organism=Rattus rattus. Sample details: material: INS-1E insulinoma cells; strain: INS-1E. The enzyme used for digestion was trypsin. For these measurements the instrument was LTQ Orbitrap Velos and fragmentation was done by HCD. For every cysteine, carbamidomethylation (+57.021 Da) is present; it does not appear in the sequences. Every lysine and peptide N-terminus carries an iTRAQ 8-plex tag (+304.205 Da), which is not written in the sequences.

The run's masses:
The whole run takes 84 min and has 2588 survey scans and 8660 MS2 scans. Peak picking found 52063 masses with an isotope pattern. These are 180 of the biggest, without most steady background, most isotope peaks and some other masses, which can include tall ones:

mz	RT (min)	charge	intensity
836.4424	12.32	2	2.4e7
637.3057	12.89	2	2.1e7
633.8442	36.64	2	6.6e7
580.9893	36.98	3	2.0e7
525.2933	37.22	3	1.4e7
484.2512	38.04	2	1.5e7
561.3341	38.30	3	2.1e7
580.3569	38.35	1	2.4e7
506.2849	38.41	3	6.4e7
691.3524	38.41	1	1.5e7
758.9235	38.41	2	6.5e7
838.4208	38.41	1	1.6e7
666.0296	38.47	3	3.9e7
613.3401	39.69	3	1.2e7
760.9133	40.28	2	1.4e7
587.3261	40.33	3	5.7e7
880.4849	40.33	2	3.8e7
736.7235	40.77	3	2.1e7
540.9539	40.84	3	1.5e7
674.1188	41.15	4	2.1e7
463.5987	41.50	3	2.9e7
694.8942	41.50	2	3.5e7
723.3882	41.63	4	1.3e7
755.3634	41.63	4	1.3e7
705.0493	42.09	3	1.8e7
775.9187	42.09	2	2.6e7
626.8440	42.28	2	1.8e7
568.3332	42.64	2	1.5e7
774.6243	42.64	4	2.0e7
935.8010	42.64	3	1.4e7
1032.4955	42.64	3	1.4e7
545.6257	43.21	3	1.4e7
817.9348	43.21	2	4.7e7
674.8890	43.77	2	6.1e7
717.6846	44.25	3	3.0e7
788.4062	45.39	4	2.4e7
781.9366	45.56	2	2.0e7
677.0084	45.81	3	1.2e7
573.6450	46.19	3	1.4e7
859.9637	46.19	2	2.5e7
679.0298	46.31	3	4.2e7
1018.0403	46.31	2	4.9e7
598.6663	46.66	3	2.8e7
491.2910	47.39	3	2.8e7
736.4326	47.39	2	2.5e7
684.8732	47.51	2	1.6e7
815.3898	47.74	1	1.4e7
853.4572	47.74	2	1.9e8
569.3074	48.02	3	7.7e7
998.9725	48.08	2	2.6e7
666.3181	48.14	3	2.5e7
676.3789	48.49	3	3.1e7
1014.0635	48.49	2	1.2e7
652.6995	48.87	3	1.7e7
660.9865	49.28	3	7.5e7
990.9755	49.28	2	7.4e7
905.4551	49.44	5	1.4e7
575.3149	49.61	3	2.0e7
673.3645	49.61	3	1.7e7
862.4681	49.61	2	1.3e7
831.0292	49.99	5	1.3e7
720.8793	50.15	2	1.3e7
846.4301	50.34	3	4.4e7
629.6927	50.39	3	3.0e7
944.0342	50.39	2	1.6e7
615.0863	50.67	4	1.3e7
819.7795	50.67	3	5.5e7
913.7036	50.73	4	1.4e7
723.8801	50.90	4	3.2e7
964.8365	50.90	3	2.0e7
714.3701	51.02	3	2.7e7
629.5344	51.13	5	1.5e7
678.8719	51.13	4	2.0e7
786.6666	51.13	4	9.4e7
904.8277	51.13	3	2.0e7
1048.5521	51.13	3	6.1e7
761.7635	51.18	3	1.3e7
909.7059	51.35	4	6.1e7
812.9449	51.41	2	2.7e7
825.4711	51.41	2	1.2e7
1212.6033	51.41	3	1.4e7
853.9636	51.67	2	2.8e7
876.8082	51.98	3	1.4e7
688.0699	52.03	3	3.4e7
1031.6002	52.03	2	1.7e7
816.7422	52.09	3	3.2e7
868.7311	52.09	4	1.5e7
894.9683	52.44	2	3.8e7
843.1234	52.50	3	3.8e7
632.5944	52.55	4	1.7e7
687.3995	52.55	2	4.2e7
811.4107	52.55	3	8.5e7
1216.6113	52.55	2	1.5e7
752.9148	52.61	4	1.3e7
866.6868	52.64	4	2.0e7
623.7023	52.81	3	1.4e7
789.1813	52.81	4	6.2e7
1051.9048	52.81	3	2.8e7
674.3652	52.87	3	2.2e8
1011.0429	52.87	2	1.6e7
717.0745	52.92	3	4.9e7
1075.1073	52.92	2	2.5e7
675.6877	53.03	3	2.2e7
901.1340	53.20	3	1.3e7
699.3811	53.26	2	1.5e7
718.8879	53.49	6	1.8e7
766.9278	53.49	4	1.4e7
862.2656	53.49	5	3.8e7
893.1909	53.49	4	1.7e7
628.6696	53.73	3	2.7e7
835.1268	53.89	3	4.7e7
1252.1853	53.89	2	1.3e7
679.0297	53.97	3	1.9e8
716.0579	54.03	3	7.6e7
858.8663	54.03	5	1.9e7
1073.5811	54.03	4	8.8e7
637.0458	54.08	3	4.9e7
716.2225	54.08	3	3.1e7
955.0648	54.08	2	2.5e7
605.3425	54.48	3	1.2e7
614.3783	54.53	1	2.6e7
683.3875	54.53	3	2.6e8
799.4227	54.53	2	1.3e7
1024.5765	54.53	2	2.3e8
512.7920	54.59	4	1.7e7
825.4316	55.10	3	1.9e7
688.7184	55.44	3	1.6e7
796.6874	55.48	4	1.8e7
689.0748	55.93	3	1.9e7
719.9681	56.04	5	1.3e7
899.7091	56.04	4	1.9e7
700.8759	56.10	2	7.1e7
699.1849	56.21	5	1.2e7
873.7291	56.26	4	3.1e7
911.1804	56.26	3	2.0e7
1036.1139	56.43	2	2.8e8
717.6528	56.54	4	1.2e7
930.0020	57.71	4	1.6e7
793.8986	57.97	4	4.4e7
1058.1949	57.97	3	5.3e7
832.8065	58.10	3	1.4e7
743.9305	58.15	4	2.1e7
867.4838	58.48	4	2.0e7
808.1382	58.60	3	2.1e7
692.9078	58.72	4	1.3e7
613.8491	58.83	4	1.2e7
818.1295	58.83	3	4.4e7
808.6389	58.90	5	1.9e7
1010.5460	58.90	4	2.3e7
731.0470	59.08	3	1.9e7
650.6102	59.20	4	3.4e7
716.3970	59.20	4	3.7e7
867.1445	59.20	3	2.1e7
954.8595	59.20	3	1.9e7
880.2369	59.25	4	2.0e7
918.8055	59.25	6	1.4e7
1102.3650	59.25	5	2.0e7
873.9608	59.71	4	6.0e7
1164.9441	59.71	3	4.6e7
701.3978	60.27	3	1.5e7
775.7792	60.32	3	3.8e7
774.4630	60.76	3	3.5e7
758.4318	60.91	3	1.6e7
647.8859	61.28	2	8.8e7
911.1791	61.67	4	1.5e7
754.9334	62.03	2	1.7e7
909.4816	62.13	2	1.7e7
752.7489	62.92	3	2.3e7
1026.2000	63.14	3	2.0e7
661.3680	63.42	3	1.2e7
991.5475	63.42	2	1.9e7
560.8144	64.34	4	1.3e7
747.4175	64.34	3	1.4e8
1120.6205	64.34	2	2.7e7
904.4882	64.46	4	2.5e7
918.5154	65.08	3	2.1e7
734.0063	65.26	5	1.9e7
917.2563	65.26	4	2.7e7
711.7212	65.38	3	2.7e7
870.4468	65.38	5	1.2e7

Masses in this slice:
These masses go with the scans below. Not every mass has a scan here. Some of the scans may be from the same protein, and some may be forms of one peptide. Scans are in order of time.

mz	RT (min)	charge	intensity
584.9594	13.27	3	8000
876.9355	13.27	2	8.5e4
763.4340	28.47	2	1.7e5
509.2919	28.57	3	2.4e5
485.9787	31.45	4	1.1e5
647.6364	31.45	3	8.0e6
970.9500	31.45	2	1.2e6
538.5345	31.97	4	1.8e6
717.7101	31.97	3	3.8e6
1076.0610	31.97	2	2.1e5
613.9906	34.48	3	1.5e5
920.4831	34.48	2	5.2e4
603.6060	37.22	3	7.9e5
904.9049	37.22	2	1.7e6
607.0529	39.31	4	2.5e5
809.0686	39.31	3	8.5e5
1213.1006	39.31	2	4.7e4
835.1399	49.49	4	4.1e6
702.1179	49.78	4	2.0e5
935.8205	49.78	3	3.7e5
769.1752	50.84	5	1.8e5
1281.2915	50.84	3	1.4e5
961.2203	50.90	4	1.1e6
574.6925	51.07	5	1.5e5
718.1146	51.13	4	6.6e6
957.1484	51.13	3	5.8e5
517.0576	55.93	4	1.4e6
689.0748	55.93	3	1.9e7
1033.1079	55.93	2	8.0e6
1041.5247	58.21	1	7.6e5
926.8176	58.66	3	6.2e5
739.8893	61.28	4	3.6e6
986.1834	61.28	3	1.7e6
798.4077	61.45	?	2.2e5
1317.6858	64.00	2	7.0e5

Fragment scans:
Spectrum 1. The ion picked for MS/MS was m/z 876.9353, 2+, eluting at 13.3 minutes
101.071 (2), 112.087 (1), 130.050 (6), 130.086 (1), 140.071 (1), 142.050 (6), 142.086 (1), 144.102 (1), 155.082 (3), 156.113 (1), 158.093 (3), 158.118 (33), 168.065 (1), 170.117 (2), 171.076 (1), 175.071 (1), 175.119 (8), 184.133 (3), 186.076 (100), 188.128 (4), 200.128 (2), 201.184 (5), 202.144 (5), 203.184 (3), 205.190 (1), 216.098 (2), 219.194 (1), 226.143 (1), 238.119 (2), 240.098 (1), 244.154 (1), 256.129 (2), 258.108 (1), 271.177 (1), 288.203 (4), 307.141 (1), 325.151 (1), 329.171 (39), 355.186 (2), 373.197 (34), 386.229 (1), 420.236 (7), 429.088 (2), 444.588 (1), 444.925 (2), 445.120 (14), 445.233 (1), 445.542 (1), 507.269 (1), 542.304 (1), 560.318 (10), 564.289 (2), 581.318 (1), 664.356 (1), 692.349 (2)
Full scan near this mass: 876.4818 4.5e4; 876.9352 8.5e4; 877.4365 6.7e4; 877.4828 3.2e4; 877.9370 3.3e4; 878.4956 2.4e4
Putative IDs:
1. DSGQPGTSSSQELR (prob. 0.90)
Source protein: Leucine-rich repeats and immunoglobulin-like domains 1 (Lrig1, M0RB60, Rattus norvegicus)
Fragment annotation:
101.071 2 imm Q
112.087 1 imm R-NH3
130.050 6 ?
130.086 1 ?
140.071 1 ?
142.050 6 ?
142.086 1 ?
144.102 1 ?
155.082 3 ?
156.113 1 ?
158.093 3 y1-NH3
158.118 33 ?
168.065 1 ?
170.117 2 ?
171.076 1 ?
175.071 1 ?
175.119 8 y1
184.133 3 ?
186.076 100 ?
188.128 4 ?
200.128 2 ?
201.184 5 ?
202.144 5 ?
203.184 3 ?
205.190 1 ?
216.098 2 ?
219.194 1 ?
226.143 1 ?
238.119 2 ?
240.098 1 ?
244.154 1 ?
256.129 2 ?
258.108 1 ?
271.177 1 y2-NH3
288.203 4 y2
307.141 1 ?
325.151 1 ?
329.171 39 ?
355.186 2 ?
373.197 34 ?
386.229 1 ?
420.236 7 b1
429.088 2 ?
444.588 1 ?
444.925 2 ?
445.120 14 ?
445.233 1 ?
445.542 1 ?
507.269 1 b2
542.304 1 ?
560.318 10 ?
564.289 2 b3
581.318 1 ?
664.356 1 a4
692.349 2 b4

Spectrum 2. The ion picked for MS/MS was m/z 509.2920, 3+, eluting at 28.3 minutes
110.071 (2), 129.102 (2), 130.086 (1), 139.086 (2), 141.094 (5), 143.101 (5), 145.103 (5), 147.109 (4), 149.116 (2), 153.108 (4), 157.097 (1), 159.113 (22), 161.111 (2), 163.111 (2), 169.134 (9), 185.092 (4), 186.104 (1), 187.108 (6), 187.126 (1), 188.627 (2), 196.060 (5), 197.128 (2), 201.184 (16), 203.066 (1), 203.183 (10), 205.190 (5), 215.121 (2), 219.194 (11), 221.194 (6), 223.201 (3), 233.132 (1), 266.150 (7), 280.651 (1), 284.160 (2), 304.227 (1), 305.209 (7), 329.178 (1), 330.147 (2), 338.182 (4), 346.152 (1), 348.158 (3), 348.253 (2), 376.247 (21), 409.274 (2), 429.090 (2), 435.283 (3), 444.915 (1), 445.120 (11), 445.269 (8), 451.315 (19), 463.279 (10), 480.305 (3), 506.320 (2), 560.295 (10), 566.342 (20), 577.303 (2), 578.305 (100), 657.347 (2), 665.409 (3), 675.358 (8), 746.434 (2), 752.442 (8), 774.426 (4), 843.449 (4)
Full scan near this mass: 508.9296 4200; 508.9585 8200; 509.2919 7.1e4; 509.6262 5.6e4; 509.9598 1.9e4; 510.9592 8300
Putative IDs:
1. ASDPVSVDK (prob. 0.99)
Source protein: ADNP homeobox 2 (Adnp2, A0ABK0LN30, Rattus norvegicus)
Fragment annotation:
110.071 2 ?
129.102 2 ?
130.086 1 ?
139.086 2 ?
141.094 5 ?
143.101 5 ?
145.103 5 ?
147.109 4 ?
149.116 2 ?
153.108 4 ?
157.097 1 ?
159.113 22 internal-VS-CO
161.111 2 ?
163.111 2 ?
169.134 9 internal-PV-CO
185.092 4 ?
186.104 1 ?
187.108 6 internal-VS
187.126 1 ?
188.627 2 ?
196.060 5 ?
197.128 2 internal-PV
201.184 16 ?
203.066 1 internal-SD
203.183 10 ?
205.190 5 ?
215.121 2 ?
219.194 11 ?
221.194 6 ?
223.201 3 ?
233.132 1 ?
266.150 7 internal-PVS-H2O
280.651 1 ?
284.160 2 internal-PVS
304.227 1 ?
305.209 7 intact tag
329.178 1 ?
330.147 2 ?
338.182 4 ?
346.152 1 ?
348.158 3 ?
348.253 2 a1
376.247 21 b1
409.274 2 ?
429.090 2 ?
435.283 3 a2
444.915 1 ?
445.120 11 ?
445.269 8 b2-H2O
451.315 19 y1
463.279 10 b2
480.305 3 ?
506.320 2 ?
560.295 10 b3-H2O
566.342 20 y2
577.303 2 ?
578.305 100 b3
657.347 2 b4-H2O
665.409 3 y3
675.358 8 b4
746.434 2 a5
752.442 8 y4
774.426 4 b5
843.449 4 b6-H2O

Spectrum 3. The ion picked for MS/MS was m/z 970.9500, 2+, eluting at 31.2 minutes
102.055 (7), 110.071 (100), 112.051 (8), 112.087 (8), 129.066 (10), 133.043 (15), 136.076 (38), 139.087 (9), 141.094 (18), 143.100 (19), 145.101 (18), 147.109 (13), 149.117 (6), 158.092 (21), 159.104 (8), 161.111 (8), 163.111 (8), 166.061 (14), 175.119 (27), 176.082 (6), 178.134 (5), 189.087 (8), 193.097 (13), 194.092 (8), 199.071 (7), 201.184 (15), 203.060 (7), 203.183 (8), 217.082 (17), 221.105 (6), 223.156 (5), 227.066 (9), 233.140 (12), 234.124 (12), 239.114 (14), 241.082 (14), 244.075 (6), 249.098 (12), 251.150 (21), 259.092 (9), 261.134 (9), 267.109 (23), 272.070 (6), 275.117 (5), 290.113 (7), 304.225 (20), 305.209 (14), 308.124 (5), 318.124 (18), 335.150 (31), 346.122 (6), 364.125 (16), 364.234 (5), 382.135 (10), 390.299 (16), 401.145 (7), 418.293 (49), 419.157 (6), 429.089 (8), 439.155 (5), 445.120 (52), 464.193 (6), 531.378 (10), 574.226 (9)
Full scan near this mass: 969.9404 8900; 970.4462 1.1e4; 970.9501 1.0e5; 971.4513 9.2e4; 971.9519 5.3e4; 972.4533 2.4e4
Putative IDs:
1. IIHEDGYSEEECR (prob. 0.90)
Source protein: Guanine nucleotide-binding protein G(i) subunit alpha-2 (Gnai2, P04897, Rattus norvegicus)
Fragment annotation:
102.055 7 imm E
110.071 100 imm H
112.051 8 ?
112.087 8 imm R-NH3
129.066 10 ?
133.043 15 imm C(cam)
136.076 38 imm Y
139.087 9 ?
141.094 18 ?
143.100 19 ?
145.101 18 ?
147.109 13 ?
149.117 6 ?
158.092 21 y1-NH3
159.104 8 ?
161.111 8 ?
163.111 8 ?
166.061 14 ?
175.119 27 y1
176.082 6 ?
178.134 5 ?
189.087 8 ?
193.097 13 ?
194.092 8 ?
199.071 7 ?
201.184 15 ?
203.060 7 ?
203.183 8 ?
217.082 17 ?
221.105 6 ?
223.156 5 ?
227.066 9 ?
233.140 12 ?
234.124 12 ?
239.114 14 ?
241.082 14 ?
244.075 6 ?
249.098 12 ?
251.150 21 ?
259.092 9 ?
261.134 9 ?
267.109 23 ?
272.070 6 ?
275.117 5 ?
290.113 7 internal-GYS-H2O
304.225 20 ?
305.209 14 intact tag
308.124 5 internal-GYS
318.124 18 y2-NH3
335.150 31 y2
346.122 6 internal-SEE
364.125 16 internal-HED-H2O
364.234 5 ?
382.135 10 internal-HED
390.299 16 a1
401.145 7 ?
418.293 49 b1
419.157 6 ?
429.089 8 ?
439.155 5 internal-HEDG
445.120 52 ?
464.193 6 y3
531.378 10 b2
574.226 9 ?

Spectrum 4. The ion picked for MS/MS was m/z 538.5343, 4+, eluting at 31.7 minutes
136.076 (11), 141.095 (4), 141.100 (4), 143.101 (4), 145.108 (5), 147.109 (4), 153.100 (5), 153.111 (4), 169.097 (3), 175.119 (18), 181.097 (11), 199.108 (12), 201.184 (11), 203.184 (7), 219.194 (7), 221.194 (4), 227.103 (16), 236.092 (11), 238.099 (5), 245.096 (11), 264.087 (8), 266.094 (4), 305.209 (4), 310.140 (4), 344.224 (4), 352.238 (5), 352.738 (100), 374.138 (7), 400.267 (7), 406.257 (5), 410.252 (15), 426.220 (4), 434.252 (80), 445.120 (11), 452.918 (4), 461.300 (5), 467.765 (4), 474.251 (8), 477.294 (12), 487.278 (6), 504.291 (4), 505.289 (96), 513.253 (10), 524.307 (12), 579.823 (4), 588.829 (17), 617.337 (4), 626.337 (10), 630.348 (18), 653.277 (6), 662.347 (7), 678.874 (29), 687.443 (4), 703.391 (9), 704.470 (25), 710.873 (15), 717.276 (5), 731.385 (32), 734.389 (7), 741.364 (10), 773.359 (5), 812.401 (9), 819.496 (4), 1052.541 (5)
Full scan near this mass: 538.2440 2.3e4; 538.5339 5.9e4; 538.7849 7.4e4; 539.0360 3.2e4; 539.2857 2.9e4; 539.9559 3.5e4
Putative IDs:
1. EAPEPM[Oxidation]ELDDPKR (prob. 0.99)
Source protein: Signal transducer and activator of transcription 1 (Stat1, A0A0G2JX93, Rattus norvegicus)
Fragment annotation:
136.076 11 ?
141.095 4 ?
141.100 4 internal-AP-CO
143.101 4 ?
145.108 5 ?
147.109 4 ?
153.100 5 ?
153.111 4 ?
169.097 3 internal-AP
175.119 18 y1
181.097 11 ?
199.108 12 internal-PE-CO
201.184 11 ?
203.184 7 ?
219.194 7 ?
221.194 4 ?
227.103 16 internal-PE
236.092 11 ?
238.099 5 ?
245.096 11 internal-PM[Oxidation]
264.087 8 ?
266.094 4 ?
305.209 4 intact tag
310.140 4 ?
344.224 4 y3-NH3^2+
352.238 5 ?
352.738 100 y3^2+
374.138 7 internal-EPM[Oxidation]
400.267 7 ?
406.257 5 a1
410.252 15 y4^2+
426.220 4 ?
434.252 80 b1
445.120 11 ?
452.918 4 ?
461.300 5 ?
467.765 4 y5^2+
474.251 8 y9^3+
477.294 12 a2
487.278 6 b2-H2O
504.291 4 ?
505.289 96 b2
513.253 10 ?
524.307 12 y6^2+
579.823 4 y7-H2O^2+
588.829 17 y7^2+
617.337 4 ?
626.337 10 ?
630.348 18 y8-CH4SO^2+
653.277 6 ?
662.347 7 y8^2+
678.874 29 y9-CH4SO^2+
687.443 4 y3-NH3
703.391 9 a4
704.470 25 y3
710.873 15 y9^2+
717.276 5 internal-PM[Oxidation]ELDD
731.385 32 b4
734.389 7 ?
741.364 10 ?
773.359 5 ?
812.401 9 ?
819.496 4 y4
1052.541 5 ?

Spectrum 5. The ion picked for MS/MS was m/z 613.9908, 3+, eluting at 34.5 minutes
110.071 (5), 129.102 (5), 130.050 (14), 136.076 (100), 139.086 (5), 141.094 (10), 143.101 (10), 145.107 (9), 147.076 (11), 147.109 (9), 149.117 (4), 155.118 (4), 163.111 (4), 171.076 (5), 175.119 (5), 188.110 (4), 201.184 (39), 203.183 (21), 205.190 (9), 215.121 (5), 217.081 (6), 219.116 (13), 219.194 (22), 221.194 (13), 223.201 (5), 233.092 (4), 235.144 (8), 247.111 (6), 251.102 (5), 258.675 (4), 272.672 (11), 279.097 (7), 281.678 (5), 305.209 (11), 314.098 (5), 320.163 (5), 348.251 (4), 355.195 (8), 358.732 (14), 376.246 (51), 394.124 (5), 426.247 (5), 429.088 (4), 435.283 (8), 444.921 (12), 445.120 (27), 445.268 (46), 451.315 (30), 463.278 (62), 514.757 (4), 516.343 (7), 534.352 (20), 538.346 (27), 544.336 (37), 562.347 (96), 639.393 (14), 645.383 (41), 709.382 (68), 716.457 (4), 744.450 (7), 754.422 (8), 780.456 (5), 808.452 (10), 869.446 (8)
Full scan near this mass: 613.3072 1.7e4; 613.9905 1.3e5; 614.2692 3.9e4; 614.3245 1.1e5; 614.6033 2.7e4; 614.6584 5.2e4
Putative IDs:
1. ASVM[Oxidation]VYDDTSK (prob. 0.99)
Source protein: Ena/VASP-like protein (Evl, O08719, Rattus norvegicus)
Fragment annotation:
110.071 5 ?
129.102 5 ?
130.050 14 ?
136.076 100 imm Y
139.086 5 ?
141.094 10 ?
143.101 10 ?
145.107 9 ?
147.076 11 ?
147.109 9 ?
149.117 4 ?
155.118 4 ?
163.111 4 ?
171.076 5 ?
175.119 5 ?
188.110 4 ?
201.184 39 ?
203.183 21 ?
205.190 9 ?
215.121 5 ?
217.081 6 internal-DT
219.116 13 internal-VM[Oxidation]-CO
219.194 22 ?
221.194 13 ?
223.201 5 ?
233.092 4 ?
235.144 8 ?
247.111 6 internal-VM[Oxidation]
251.102 5 internal-YD-CO
258.675 4 ?
272.672 11 ?
279.097 7 internal-YD
281.678 5 ?
305.209 11 intact tag
314.098 5 ?
320.163 5 ?
348.251 4 a1
355.195 8 ?
358.732 14 ?
376.246 51 b1
394.124 5 internal-YDD
426.247 5 ?
429.088 4 ?
435.283 8 a2
444.921 12 ?
445.120 27 ?
445.268 46 b2-H2O
451.315 30 y1
463.278 62 b2
514.757 4 ?
516.343 7 ?
534.352 20 a3
538.346 27 y2
544.336 37 b3-H2O
562.347 96 b3
639.393 14 y3
645.383 41 b4-CH4SO
709.382 68 b4
716.457 4 ?
744.450 7 b5-CH4SO
754.422 8 y4
780.456 5 a5
808.452 10 b5
869.446 8 y5

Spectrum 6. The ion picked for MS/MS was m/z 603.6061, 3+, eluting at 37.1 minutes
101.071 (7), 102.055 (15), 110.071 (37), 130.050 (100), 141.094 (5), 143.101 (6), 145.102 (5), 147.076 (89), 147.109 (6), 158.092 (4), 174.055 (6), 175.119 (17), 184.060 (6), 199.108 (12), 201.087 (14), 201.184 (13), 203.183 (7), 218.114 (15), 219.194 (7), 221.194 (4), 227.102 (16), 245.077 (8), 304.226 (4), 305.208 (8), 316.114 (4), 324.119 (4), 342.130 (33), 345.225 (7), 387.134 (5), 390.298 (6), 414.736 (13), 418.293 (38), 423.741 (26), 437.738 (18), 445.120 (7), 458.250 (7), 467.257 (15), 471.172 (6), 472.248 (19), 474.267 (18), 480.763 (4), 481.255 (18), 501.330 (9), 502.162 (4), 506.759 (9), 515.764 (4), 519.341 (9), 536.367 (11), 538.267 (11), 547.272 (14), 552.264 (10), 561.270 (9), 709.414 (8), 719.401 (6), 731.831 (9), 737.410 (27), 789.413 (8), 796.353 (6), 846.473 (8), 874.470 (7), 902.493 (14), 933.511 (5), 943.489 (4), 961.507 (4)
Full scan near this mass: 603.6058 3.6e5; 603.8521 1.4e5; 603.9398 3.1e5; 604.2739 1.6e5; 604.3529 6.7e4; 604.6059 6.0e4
Putative IDs:
1. LTW[Dioxidation]HSCPEDEAQ (prob. 0.90)
Source protein: Chromobox 3 (Cbx3, Q5RJK5, Rattus norvegicus)
Fragment annotation:
101.071 7 imm Q
102.055 15 imm E
110.071 37 imm H
130.050 100 y1-NH3
141.094 5 ?
143.101 6 ?
145.102 5 ?
147.076 89 y1
147.109 6 ?
158.092 4 ?
174.055 6 ?
175.119 17 ?
184.060 6 ?
199.108 12 internal-PE-CO
201.087 14 y2-NH3
201.184 13 ?
203.183 7 ?
218.114 15 y2
219.194 7 ?
221.194 4 ?
227.102 16 internal-PE
245.077 8 internal-ED
304.226 4 ?
305.208 8 intact tag
316.114 4 internal-DEA
324.119 4 internal-PED-H2O
342.130 33 internal-PED
345.225 7 ?
387.134 5 internal-CPE
390.298 6 a1
414.736 13 ?
418.293 38 b1
423.741 26 ?
437.738 18 b4^2+
445.120 7 ?
458.250 7 ?
467.257 15 ?
471.172 6 internal-PEDE
472.248 19 b5-H2O^2+
474.267 18 ?
480.763 4 ?
481.255 18 b5^2+
501.330 9 b2-H2O
502.162 4 internal-CPED
506.759 9 ?
515.764 4 ?
519.341 9 b2
536.367 11 ?
538.267 11 ?
547.272 14 ?
552.264 10 b6-H2O^2+
561.270 9 b6^2+
709.414 8 a3
719.401 6 b3-H2O
731.831 9 b9^2+
737.410 27 b3
789.413 8 ?
796.353 6 b10^2+
846.473 8 a4
874.470 7 b4
902.493 14 ?
933.511 5 a5
943.489 4 b5-H2O
961.507 4 b5

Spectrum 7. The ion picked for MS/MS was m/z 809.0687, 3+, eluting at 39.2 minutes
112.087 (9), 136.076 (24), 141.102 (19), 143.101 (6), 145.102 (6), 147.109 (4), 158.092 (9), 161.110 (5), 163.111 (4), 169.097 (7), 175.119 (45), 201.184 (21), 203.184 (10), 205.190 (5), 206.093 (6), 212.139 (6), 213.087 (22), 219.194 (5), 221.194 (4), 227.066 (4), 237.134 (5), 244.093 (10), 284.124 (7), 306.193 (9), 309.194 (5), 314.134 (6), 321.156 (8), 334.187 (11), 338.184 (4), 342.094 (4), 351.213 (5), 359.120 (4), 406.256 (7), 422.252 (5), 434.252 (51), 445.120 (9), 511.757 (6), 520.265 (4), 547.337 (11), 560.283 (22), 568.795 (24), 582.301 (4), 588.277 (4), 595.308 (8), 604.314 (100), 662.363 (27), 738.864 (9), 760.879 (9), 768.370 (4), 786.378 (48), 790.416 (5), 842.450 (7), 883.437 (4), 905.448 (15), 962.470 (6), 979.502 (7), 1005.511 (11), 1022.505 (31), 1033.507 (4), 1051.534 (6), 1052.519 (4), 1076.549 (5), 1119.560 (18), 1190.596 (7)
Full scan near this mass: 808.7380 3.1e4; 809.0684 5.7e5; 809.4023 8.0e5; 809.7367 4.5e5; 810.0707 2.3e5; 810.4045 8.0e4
Putative IDs:
1. ELDQDTPDAPPRPTSYYR (prob. 0.99)
Source protein: RCG56048 (Brpf1, A6IBQ0, Rattus norvegicus)
Fragment annotation:
112.087 9 imm R-NH3
136.076 24 imm Y
141.102 19 internal-AP-CO
143.101 6 ?
145.102 6 ?
147.109 4 ?
158.092 9 y1-NH3
161.110 5 ?
163.111 4 ?
169.097 7 internal-AP
175.119 45 y1
201.184 21 ?
203.184 10 ?
205.190 5 ?
206.093 6 ?
212.139 6 ?
213.087 22 internal-PD
219.194 5 ?
221.194 4 ?
227.066 4 ?
237.134 5 ?
244.093 10 internal-DQ
284.124 7 internal-PDA
306.193 9 ?
309.194 5 ?
314.134 6 internal-DTP
321.156 8 y2-NH3
334.187 11 ?
338.184 4 y2
342.094 4 ?
351.213 5 internal-PPR
359.120 4 internal-DQD
406.256 7 a1
422.252 5 internal-APPR
434.252 51 b1
445.120 9 ?
511.757 6 y8-NH3^2+
520.265 4 y8^2+
547.337 11 b2
560.283 22 y9-NH3^2+
568.795 24 y9^2+
582.301 4 ?
588.277 4 y4
595.308 8 y10-H2O^2+
604.314 100 y10^2+
662.363 27 b3
738.864 9 ?
760.879 9 y13^2+
768.370 4 y6-H2O
786.378 48 y6
790.416 5 b4
842.450 7 ?
883.437 4 ?
905.448 15 b5
962.470 6 ?
979.502 7 ?
1005.511 11 ?
1022.505 31 y8-NH3
1033.507 4 ?
1051.534 6 ?
1052.519 4 ?
1076.549 5 ?
1119.560 18 y9-NH3
1190.596 7 y10-NH3

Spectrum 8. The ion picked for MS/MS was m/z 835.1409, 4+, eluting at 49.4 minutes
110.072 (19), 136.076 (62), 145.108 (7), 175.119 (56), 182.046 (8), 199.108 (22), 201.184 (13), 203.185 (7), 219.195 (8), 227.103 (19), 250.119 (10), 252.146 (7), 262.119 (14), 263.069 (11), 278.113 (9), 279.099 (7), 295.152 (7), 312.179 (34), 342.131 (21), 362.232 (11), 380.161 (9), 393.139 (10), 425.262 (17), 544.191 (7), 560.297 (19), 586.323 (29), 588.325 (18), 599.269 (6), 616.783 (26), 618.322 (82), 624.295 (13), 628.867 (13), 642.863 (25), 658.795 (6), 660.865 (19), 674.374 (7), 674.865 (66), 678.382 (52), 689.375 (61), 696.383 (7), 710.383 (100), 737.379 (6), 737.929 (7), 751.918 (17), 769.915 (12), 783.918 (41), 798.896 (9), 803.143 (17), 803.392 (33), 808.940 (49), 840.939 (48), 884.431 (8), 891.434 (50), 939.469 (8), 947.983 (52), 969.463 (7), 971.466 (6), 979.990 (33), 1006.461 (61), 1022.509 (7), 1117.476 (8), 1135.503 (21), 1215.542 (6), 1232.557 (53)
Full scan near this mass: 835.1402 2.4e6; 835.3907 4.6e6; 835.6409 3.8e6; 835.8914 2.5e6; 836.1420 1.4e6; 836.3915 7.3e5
Putative IDs:
1. GM[Oxidation]DIERVNIAFNYDM[Oxidation]PEDSDTYLHR (prob. 0.99)
Source protein: Spliceosome RNA helicase Ddx39b (Ddx39b, Q63413, Rattus norvegicus)
Fragment annotation:
110.072 19 imm H
136.076 62 imm Y
145.108 7 ?
175.119 56 y1
182.046 8 ?
199.108 22 internal-PE-CO
201.184 13 ?
203.185 7 ?
219.195 8 ?
227.103 19 internal-PE
250.119 10 internal-NY-CO
252.146 7 ?
262.119 14 internal-FN
263.069 11 internal-M[Oxidation]D
278.113 9 internal-NY
279.099 7 internal-YD
295.152 7 y2-NH3
312.179 34 y2
342.131 21 internal-PED
362.232 11 b1
380.161 9 ?
393.139 10 internal-NYD
425.262 17 y3
544.191 7 internal-PEDSD
560.297 19 b3-CH4SO
586.323 29 ?
588.325 18 y4
599.269 6 ?
616.783 26 y10^2+
618.322 82 b8^2+
624.295 13 b3
628.867 13 ?
642.863 25 ?
658.795 6 ?
660.865 19 ?
674.374 7 ?
674.865 66 b9^2+
678.382 52 ?
689.375 61 y5
696.383 7 ?
710.383 100 b10^2+
737.379 6 b4
737.929 7 ?
751.918 17 ?
769.915 12 ?
783.918 41 b11^2+
798.896 9 ?
803.143 17 ?
803.392 33 ?
808.940 49 ?
840.939 48 b12^2+
884.431 8 ?
891.434 50 y7
939.469 8 ?
947.983 52 ?
969.463 7 ?
971.466 6 b14-NH3^2+
979.990 33 b14^2+
1006.461 61 y8
1022.509 7 ?
1117.476 8 ?
1135.503 21 y9
1215.542 6 ?
1232.557 53 y10

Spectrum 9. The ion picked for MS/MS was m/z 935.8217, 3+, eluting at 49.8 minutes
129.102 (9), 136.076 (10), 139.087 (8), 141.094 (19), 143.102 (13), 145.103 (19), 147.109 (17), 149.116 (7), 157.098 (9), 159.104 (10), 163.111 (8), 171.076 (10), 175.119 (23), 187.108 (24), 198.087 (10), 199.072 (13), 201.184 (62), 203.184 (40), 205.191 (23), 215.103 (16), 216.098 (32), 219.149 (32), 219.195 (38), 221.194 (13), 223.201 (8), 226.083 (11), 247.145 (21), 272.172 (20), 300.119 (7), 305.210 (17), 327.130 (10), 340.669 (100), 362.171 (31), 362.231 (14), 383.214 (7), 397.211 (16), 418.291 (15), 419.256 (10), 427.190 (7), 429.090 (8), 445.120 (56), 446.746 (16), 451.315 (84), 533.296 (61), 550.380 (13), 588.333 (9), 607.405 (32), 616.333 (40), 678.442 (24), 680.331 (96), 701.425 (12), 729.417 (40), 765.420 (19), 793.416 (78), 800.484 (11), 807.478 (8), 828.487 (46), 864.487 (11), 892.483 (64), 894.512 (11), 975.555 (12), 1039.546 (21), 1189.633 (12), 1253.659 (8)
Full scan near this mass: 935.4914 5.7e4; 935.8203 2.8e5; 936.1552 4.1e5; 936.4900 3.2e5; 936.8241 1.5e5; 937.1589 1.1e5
Putative IDs:
1. GGNM[Oxidation]LVFVDVENTNTSEAGVK (prob. 0.99)
Source protein: Trafficking protein particle complex subunit 8 (Trappc8, F1M9W9, Rattus norvegicus)
Fragment annotation:
129.102 9 ?
136.076 10 ?
139.087 8 ?
141.094 19 ?
143.102 13 ?
145.103 19 ?
147.109 17 ?
149.116 7 ?
157.098 9 ?
159.104 10 ?
163.111 8 ?
171.076 10 ?
175.119 23 ?
187.108 24 ?
198.087 10 ?
199.072 13 ?
201.184 62 ?
203.184 40 ?
205.191 23 ?
215.103 16 ?
216.098 32 ?
219.149 32 ?
219.195 38 ?
221.194 13 ?
223.201 8 ?
226.083 11 ?
247.145 21 ?
272.172 20 ?
300.119 7 ?
305.210 17 intact tag
327.130 10 ?
340.669 100 ?
362.171 31 internal-FVD
362.231 14 b1
383.214 7 ?
397.211 16 ?
418.291 15 ?
419.256 10 b2
427.190 7 ?
429.090 8 ?
445.120 56 ?
446.746 16 ?
451.315 84 y1
533.296 61 b3
550.380 13 y2
588.333 9 ?
607.405 32 y3
616.333 40 b4-CH4SO
678.442 24 y4
680.331 96 b4
701.425 12 ?
729.417 40 b5-CH4SO
765.420 19 a5
793.416 78 b5
800.484 11 ?
807.478 8 y5
828.487 46 b6-CH4SO
864.487 11 a6
892.483 64 b6
894.512 11 y6
975.555 12 b7-CH4SO
1039.546 21 b7
1189.633 12 b9-CH4SO
1253.659 8 b9

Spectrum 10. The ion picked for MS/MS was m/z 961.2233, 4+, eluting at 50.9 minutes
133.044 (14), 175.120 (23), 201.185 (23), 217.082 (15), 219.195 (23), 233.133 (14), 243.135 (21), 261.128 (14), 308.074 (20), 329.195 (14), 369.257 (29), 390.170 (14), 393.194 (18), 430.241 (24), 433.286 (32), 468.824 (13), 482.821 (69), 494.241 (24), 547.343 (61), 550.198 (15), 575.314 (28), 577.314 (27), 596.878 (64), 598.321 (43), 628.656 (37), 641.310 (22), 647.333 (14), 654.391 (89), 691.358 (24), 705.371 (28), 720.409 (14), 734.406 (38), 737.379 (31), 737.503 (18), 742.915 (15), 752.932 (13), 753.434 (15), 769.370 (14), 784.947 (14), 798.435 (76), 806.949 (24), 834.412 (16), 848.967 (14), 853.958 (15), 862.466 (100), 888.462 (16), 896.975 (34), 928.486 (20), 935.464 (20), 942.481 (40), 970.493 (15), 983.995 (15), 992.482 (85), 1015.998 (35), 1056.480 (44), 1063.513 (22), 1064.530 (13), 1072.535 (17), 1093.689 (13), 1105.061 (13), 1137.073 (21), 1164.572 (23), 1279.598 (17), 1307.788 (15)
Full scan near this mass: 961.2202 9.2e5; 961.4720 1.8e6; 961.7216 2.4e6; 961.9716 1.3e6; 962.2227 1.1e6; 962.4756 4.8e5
Putative IDs:
1. KQVEVDCQQCM[Oxidation]LEILDTAGTEQFTAM[Oxidation]R (prob. 0.99)
Source protein: Ras-related protein Rap-1A (Rap1a, P62836, Rattus norvegicus)
Fragment annotation:
133.044 14 imm C(cam)
175.120 23 y1
201.185 23 ?
217.082 15 internal-DT
219.195 23 ?
233.133 14 internal-M[Oxidation]L-CO
243.135 21 internal-LE
261.128 14 internal-M[Oxidation]L
308.074 20 internal-CM[Oxidation]
329.195 14 y3-CH4SO
369.257 29 b1^2+
390.170 14 internal-M[Oxidation]LE
393.194 18 y3
430.241 24 y4-CH4SO
433.286 32 b2^2+
468.824 13 ?
482.821 69 b3^2+
494.241 24 y4
547.343 61 b4^2+
550.198 15 internal-CM[Oxidation]LE
575.314 28 ?
577.314 27 y5-CH4SO
596.878 64 b5^2+
598.321 43 ?
628.656 37 ?
641.310 22 y5
647.333 14 ?
654.391 89 b6^2+
691.358 24 ?
705.371 28 y6-CH4SO
720.409 14 ?
734.406 38 b7^2+
737.379 31 ?
737.503 18 b1
742.915 15 ?
752.932 13 ?
753.434 15 ?
769.370 14 y6
784.947 14 ?
798.435 76 b8^2+
806.949 24 ?
834.412 16 y7-CH4SO
848.967 14 ?
853.958 15 b9-NH3^2+
862.466 100 b9^2+
888.462 16 ?
896.975 34 ?
928.486 20 ?
935.464 20 y8-CH4SO
942.481 40 b10^2+
970.493 15 ?
983.995 15 ?
992.482 85 y9-CH4SO
1015.998 35 b11^2+
1056.480 44 y9
1063.513 22 b12-H2O^2+
1064.530 13 ?
1072.535 17 b12^2+
1093.689 13 b4
1105.061 13 ?
1137.073 21 b13^2+
1164.572 23 y11-CH4SO
1279.598 17 y12-CH4SO
1307.788 15 b6

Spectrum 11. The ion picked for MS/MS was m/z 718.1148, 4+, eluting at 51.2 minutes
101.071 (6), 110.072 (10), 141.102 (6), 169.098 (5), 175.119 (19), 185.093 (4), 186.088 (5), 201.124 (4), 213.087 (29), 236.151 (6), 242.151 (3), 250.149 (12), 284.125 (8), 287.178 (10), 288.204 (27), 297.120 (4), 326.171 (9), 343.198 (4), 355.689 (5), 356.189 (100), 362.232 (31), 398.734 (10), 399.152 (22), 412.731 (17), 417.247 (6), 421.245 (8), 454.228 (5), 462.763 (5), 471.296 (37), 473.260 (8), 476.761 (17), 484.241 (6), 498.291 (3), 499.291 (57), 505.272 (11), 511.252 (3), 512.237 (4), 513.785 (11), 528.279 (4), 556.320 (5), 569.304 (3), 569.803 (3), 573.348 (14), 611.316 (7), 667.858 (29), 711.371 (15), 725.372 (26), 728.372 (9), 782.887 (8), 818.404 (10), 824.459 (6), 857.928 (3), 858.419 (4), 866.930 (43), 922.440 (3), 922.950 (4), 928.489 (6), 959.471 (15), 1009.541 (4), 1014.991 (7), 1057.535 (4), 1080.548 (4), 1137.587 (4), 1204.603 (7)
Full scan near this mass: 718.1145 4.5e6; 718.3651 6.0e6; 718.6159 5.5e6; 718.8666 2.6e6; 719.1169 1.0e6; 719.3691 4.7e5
Putative IDs:
1. GHPDLQGQPADDIFESIGDRELR (prob. 0.99)
Source protein: Protein ERGIC-53 (Lman1, Q62902, Rattus norvegicus)
Fragment annotation:
101.071 6 imm Q
110.072 10 imm H
141.102 6 internal-PA-CO
169.098 5 internal-PA
175.119 19 y1
185.093 4 internal-PD-CO
186.088 5 internal-QG
201.124 4 internal-SI
213.087 29 internal-PD
236.151 6 ?
242.151 3 internal-LQ
250.149 12 b2^2+
284.125 8 internal-PAD
287.178 10 y4^2+
288.204 27 y2
297.120 4 ?
326.171 9 internal-PDL
343.198 4 ?
355.689 5 ?
356.189 100 b4^2+
362.232 31 b1
398.734 10 ?
399.152 22 internal-PADD
412.731 17 b5^2+
417.247 6 y3
421.245 8 ?
454.228 5 internal-PDLQ
462.763 5 ?
471.296 37 a2
473.260 8 y8^2+
476.761 17 b6^2+
484.241 6 ?
498.291 3 ?
499.291 57 b2
505.272 11 b7^2+
511.252 3 internal-PDLQG
512.237 4 internal-PADDI
513.785 11 ?
528.279 4 ?
556.320 5 y4-NH3
569.304 3 b8^2+
569.803 3 b8^2+ M+1
573.348 14 y4
611.316 7 y10^2+
667.858 29 y11^2+
711.371 15 b4
725.372 26 y12^2+
728.372 9 y6-NH3
782.887 8 y13^2+
818.404 10 y14^2+
824.459 6 b5
857.928 3 y15-H2O^2+
858.419 4 y15-NH3^2+
866.930 43 y15^2+
922.440 3 y16-NH3^2+
922.950 4 y16-NH3^2+ M+1
928.489 6 y8-NH3
959.471 15 y17^2+
1009.541 4 b7
1014.991 7 y18-NH3^2+
1057.535 4 y9-NH3
1080.548 4 ?
1137.587 4 ?
1204.603 7 y10-NH3

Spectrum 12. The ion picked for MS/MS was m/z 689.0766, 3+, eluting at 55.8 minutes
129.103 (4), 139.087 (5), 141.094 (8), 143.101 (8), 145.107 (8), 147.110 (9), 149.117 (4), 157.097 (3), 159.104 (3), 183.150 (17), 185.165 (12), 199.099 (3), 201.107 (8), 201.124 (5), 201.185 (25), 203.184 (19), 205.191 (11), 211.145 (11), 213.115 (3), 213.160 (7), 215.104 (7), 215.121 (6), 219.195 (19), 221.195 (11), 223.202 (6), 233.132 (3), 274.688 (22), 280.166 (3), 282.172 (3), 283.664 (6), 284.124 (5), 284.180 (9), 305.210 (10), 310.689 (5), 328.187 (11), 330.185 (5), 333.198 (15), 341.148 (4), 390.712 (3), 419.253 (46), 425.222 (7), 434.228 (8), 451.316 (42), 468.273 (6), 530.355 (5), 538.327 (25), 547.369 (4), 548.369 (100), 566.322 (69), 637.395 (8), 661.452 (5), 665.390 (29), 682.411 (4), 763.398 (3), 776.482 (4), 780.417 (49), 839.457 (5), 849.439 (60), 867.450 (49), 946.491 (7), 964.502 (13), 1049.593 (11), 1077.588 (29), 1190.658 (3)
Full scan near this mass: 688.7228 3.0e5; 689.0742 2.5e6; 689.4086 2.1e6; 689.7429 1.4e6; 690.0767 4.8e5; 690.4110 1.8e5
Putative IDs:
1. NFVDSPIIVDIPK (prob. 0.99)
Source protein: Glucosylceramidase (Gba1, B2RYC9, Rattus norvegicus)
Fragment annotation:
129.103 4 ?
139.087 5 ?
141.094 8 ?
143.101 8 ?
145.107 8 ?
147.110 9 ?
149.117 4 ?
157.097 3 ?
159.104 3 ?
183.150 17 internal-PI-CO
185.165 12 internal-IV-CO
199.099 3 ?
201.107 8 ?
201.124 5 ?
201.185 25 ?
203.184 19 ?
205.191 11 ?
211.145 11 internal-PI
213.115 3 ?
213.160 7 internal-IV
215.104 7 internal-VD
215.121 6 ?
219.195 19 ?
221.195 11 ?
223.202 6 ?
233.132 3 ?
274.688 22 y2^2+
280.166 3 ?
282.172 3 ?
283.664 6 ?
284.124 5 ?
284.180 9 ?
305.210 10 intact tag
310.689 5 ?
328.187 11 internal-IVD
330.185 5 ?
333.198 15 ?
341.148 4 ?
390.712 3 ?
419.253 46 b1
425.222 7 ?
434.228 8 ?
451.316 42 y1
468.273 6 ?
530.355 5 y2-H2O
538.327 25 a2
547.369 4 ?
548.369 100 y2
566.322 69 b2
637.395 8 a3
661.452 5 y3
665.390 29 b3
682.411 4 ?
763.398 3 ?
776.482 4 y4
780.417 49 b4
839.457 5 a5
849.439 60 b5-H2O
867.450 49 b5
946.491 7 b6-H2O
964.502 13 b6
1049.593 11 a7
1077.588 29 b7
1190.658 3 b8

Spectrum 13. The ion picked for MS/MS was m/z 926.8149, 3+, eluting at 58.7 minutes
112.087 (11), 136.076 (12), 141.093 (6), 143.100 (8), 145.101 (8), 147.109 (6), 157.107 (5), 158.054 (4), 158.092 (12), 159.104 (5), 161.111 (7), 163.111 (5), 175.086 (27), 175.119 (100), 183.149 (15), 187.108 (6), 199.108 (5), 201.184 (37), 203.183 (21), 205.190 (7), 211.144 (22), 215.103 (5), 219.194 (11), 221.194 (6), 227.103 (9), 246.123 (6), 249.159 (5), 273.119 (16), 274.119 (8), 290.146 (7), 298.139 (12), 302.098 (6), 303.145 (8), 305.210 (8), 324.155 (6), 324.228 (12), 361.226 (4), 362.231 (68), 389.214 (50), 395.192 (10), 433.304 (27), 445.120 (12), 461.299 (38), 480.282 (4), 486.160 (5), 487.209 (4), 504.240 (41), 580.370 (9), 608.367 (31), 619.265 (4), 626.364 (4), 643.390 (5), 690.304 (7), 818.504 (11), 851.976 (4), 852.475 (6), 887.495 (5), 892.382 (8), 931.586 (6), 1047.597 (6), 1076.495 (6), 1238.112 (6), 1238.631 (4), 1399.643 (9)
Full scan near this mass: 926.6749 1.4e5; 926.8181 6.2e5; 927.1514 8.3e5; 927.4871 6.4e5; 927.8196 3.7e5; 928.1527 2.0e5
Putative IDs:
1. GVFPLLYREPPEAIW[Oxidation]ADDVDR (prob. 0.90)
Source protein: Pyruvate kinase PKLR (Pklr, P12928, Rattus norvegicus)
Fragment annotation:
112.087 11 imm R-NH3
136.076 12 imm Y
141.093 6 ?
143.100 8 ?
145.101 8 ?
147.109 6 ?
157.107 5 y1-H2O
158.054 4 ?
158.092 12 y1-NH3
159.104 5 ?
161.111 7 ?
163.111 5 ?
175.086 27 ?
175.119 100 y1
183.149 15 internal-PL-CO
187.108 6 internal-DV-CO
199.108 5 internal-EP-CO
201.184 37 ?
203.183 21 ?
205.190 7 ?
211.144 22 internal-PL
215.103 5 internal-DV
219.194 11 ?
221.194 6 ?
227.103 9 internal-EP
246.123 6 internal-W[Oxidation]A-CO
249.159 5 ?
273.119 16 y2-NH3
274.119 8 internal-W[Oxidation]A
290.146 7 y2
298.139 12 internal-PEA
302.098 6 internal-ADD
303.145 8 ?
305.210 8 intact tag
324.155 6 internal-EPP
324.228 12 internal-PLL
361.226 4 ?
362.231 68 b1
389.214 50 y3
395.192 10 internal-PPEA
433.304 27 a2
445.120 12 ?
461.299 38 b2
480.282 4 ?
486.160 5 ?
487.209 4 y4-NH3
504.240 41 y4
580.370 9 a3
608.367 31 b3
619.265 4 y5
626.364 4 ?
643.390 5 internal-PLLYR
690.304 7 y6
818.504 11 b5
851.976 4 b12^2+
852.475 6 b12^2+ M+1
887.495 5 b13^2+
892.382 8 y7
931.586 6 b6
1047.597 6 ?
1076.495 6 y9
1238.112 6 ?
1238.631 4 ?
1399.643 9 y12

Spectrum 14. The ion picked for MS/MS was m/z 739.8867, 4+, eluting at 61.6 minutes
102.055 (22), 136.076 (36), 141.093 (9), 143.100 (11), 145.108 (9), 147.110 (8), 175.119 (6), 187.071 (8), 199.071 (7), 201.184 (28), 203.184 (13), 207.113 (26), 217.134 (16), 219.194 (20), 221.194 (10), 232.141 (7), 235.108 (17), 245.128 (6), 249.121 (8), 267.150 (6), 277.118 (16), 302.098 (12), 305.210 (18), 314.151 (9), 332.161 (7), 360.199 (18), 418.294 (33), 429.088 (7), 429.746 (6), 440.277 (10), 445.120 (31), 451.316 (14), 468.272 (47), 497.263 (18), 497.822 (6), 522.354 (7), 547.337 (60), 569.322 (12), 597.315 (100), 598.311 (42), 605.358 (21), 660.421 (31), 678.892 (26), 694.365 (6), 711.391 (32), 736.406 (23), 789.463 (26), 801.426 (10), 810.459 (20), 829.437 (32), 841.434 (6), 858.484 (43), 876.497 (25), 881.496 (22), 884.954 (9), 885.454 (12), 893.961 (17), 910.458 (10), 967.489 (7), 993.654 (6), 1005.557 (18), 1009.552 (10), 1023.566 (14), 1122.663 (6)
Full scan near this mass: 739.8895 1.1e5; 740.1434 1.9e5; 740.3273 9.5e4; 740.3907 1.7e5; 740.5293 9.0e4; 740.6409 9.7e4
Putative IDs:
1. IEIESFFEGEDFSETLTRAK (prob. 0.99)
Source protein: Endoplasmic reticulum chaperone BiP (Hspa5, P06761, Rattus norvegicus)
Fragment annotation:
102.055 22 imm E
136.076 36 ?
141.093 9 ?
143.100 11 ?
145.108 9 ?
147.110 8 ?
175.119 6 ?
187.071 8 ?
199.071 7 ?
201.184 28 ?
203.184 13 ?
207.113 26 ?
217.134 16 ?
219.194 20 ?
221.194 10 ?
232.141 7 ?
235.108 17 ?
245.128 6 ?
249.121 8 ?
267.150 6 ?
277.118 16 ?
302.098 12 internal-GED
305.210 18 intact tag
314.151 9 ?
332.161 7 ?
360.199 18 ?
418.294 33 b1
429.088 7 ?
429.746 6 ?
440.277 10 ?
445.120 31 ?
451.316 14 y1
468.272 47 ?
497.263 18 ?
497.822 6 ?
522.354 7 y2
547.337 60 b2
569.322 12 ?
597.315 100 ?
598.311 42 ?
605.358 21 y8^2+
660.421 31 b3
678.892 26 y9^2+
694.365 6 ?
711.391 32 ?
736.406 23 y10^2+
789.463 26 b4
801.426 10 ?
810.459 20 ?
829.437 32 y12^2+
841.434 6 ?
858.484 43 b5-H2O
876.497 25 b5
881.496 22 ?
884.954 9 y13-H2O^2+
885.454 12 y13-NH3^2+
893.961 17 y13^2+
910.458 10 ?
967.489 7 y14^2+
993.654 6 ?
1005.557 18 b6-H2O
1009.552 10 ?
1023.566 14 b6
1122.663 6 y7

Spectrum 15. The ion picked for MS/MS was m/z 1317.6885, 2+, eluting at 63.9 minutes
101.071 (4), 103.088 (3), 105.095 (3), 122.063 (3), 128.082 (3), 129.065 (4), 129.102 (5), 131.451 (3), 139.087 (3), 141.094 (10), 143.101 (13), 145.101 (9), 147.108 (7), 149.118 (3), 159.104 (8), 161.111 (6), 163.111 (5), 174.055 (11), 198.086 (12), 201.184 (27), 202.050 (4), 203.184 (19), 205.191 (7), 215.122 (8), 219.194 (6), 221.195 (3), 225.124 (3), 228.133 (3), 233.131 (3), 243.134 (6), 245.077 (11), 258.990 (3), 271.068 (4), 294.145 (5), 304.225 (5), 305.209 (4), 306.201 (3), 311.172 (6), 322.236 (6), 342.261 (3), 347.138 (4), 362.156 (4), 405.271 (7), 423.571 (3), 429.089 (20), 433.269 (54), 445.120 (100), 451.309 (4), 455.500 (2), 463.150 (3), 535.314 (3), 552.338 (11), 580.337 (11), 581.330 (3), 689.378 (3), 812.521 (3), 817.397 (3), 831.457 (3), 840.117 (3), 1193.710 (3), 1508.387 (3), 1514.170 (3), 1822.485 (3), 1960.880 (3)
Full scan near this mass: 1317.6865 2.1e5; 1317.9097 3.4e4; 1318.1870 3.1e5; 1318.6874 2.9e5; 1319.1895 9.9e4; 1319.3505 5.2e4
Putative IDs: no peptide assigned

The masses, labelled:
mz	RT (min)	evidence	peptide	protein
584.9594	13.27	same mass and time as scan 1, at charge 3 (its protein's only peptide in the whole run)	DSGQPGTSSSQELR	Lrig1 (rests on one peptide)
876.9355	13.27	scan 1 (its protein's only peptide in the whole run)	DSGQPGTSSSQELR	Lrig1 (rests on one peptide)
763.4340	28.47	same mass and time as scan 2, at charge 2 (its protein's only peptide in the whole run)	ASDPVSVDK	Adnp2 (rests on one peptide)
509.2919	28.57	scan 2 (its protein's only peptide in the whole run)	ASDPVSVDK	Adnp2 (rests on one peptide)
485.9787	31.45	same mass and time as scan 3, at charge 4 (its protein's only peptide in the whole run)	IIHEDGYSEEECR	Gnai2 (rests on one peptide)
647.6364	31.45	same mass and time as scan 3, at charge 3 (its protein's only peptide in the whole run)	IIHEDGYSEEECR	Gnai2 (rests on one peptide)
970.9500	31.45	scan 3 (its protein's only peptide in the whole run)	IIHEDGYSEEECR	Gnai2 (rests on one peptide)
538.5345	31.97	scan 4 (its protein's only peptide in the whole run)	EAPEPM[Oxidation]ELDDPKR	Stat1 (rests on one peptide)
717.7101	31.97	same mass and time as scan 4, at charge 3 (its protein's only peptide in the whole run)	EAPEPM[Oxidation]ELDDPKR	Stat1 (rests on one peptide)
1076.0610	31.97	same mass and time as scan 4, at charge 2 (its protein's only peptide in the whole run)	EAPEPM[Oxidation]ELDDPKR	Stat1 (rests on one peptide)
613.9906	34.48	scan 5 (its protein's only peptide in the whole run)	ASVM[Oxidation]VYDDTSK	Evl (rests on one peptide)
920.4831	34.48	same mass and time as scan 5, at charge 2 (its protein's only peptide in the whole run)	ASVM[Oxidation]VYDDTSK	Evl (rests on one peptide)
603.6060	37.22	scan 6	LTW[Dioxidation]HSCPEDEAQ	Cbx3
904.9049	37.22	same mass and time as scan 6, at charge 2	LTW[Dioxidation]HSCPEDEAQ	Cbx3
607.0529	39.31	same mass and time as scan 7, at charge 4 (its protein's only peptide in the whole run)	ELDQDTPDAPPRPTSYYR	Brpf1 (rests on one peptide)
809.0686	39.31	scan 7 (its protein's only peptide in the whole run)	ELDQDTPDAPPRPTSYYR	Brpf1 (rests on one peptide)
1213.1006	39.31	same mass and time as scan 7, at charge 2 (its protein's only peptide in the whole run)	ELDQDTPDAPPRPTSYYR	Brpf1 (rests on one peptide)
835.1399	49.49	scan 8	GM[Oxidation]DIERVNIAFNYDM[Oxidation]PEDSDTYLHR	Ddx39b
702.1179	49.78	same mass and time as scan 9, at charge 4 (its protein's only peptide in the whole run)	GGNM[Oxidation]LVFVDVENTNTSEAGVK	Trappc8 (rests on one peptide)
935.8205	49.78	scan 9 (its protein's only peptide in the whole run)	GGNM[Oxidation]LVFVDVENTNTSEAGVK	Trappc8 (rests on one peptide)
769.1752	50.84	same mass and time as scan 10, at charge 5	KQVEVDCQQCM[Oxidation]LEILDTAGTEQFTAM[Oxidation]R	Rap1a
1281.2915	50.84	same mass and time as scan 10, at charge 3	KQVEVDCQQCM[Oxidation]LEILDTAGTEQFTAM[Oxidation]R	Rap1a
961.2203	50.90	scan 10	KQVEVDCQQCM[Oxidation]LEILDTAGTEQFTAM[Oxidation]R	Rap1a
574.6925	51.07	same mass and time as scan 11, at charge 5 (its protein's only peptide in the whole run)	GHPDLQGQPADDIFESIGDRELR	Lman1 (rests on one peptide)
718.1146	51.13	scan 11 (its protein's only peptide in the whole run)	GHPDLQGQPADDIFESIGDRELR	Lman1 (rests on one peptide)
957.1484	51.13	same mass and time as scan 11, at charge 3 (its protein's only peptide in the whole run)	GHPDLQGQPADDIFESIGDRELR	Lman1 (rests on one peptide)
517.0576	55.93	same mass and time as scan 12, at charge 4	NFVDSPIIVDIPK	Gba1
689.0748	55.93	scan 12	NFVDSPIIVDIPK	Gba1
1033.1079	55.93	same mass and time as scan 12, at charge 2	NFVDSPIIVDIPK	Gba1
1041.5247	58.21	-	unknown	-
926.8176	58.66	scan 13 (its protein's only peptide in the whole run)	GVFPLLYREPPEAIW[Oxidation]ADDVDR	Pklr (rests on one peptide)
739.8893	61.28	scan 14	IEIESFFEGEDFSETLTRAK	Hspa5
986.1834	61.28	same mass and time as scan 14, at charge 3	IEIESFFEGEDFSETLTRAK	Hspa5
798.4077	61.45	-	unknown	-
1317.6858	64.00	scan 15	unknown	-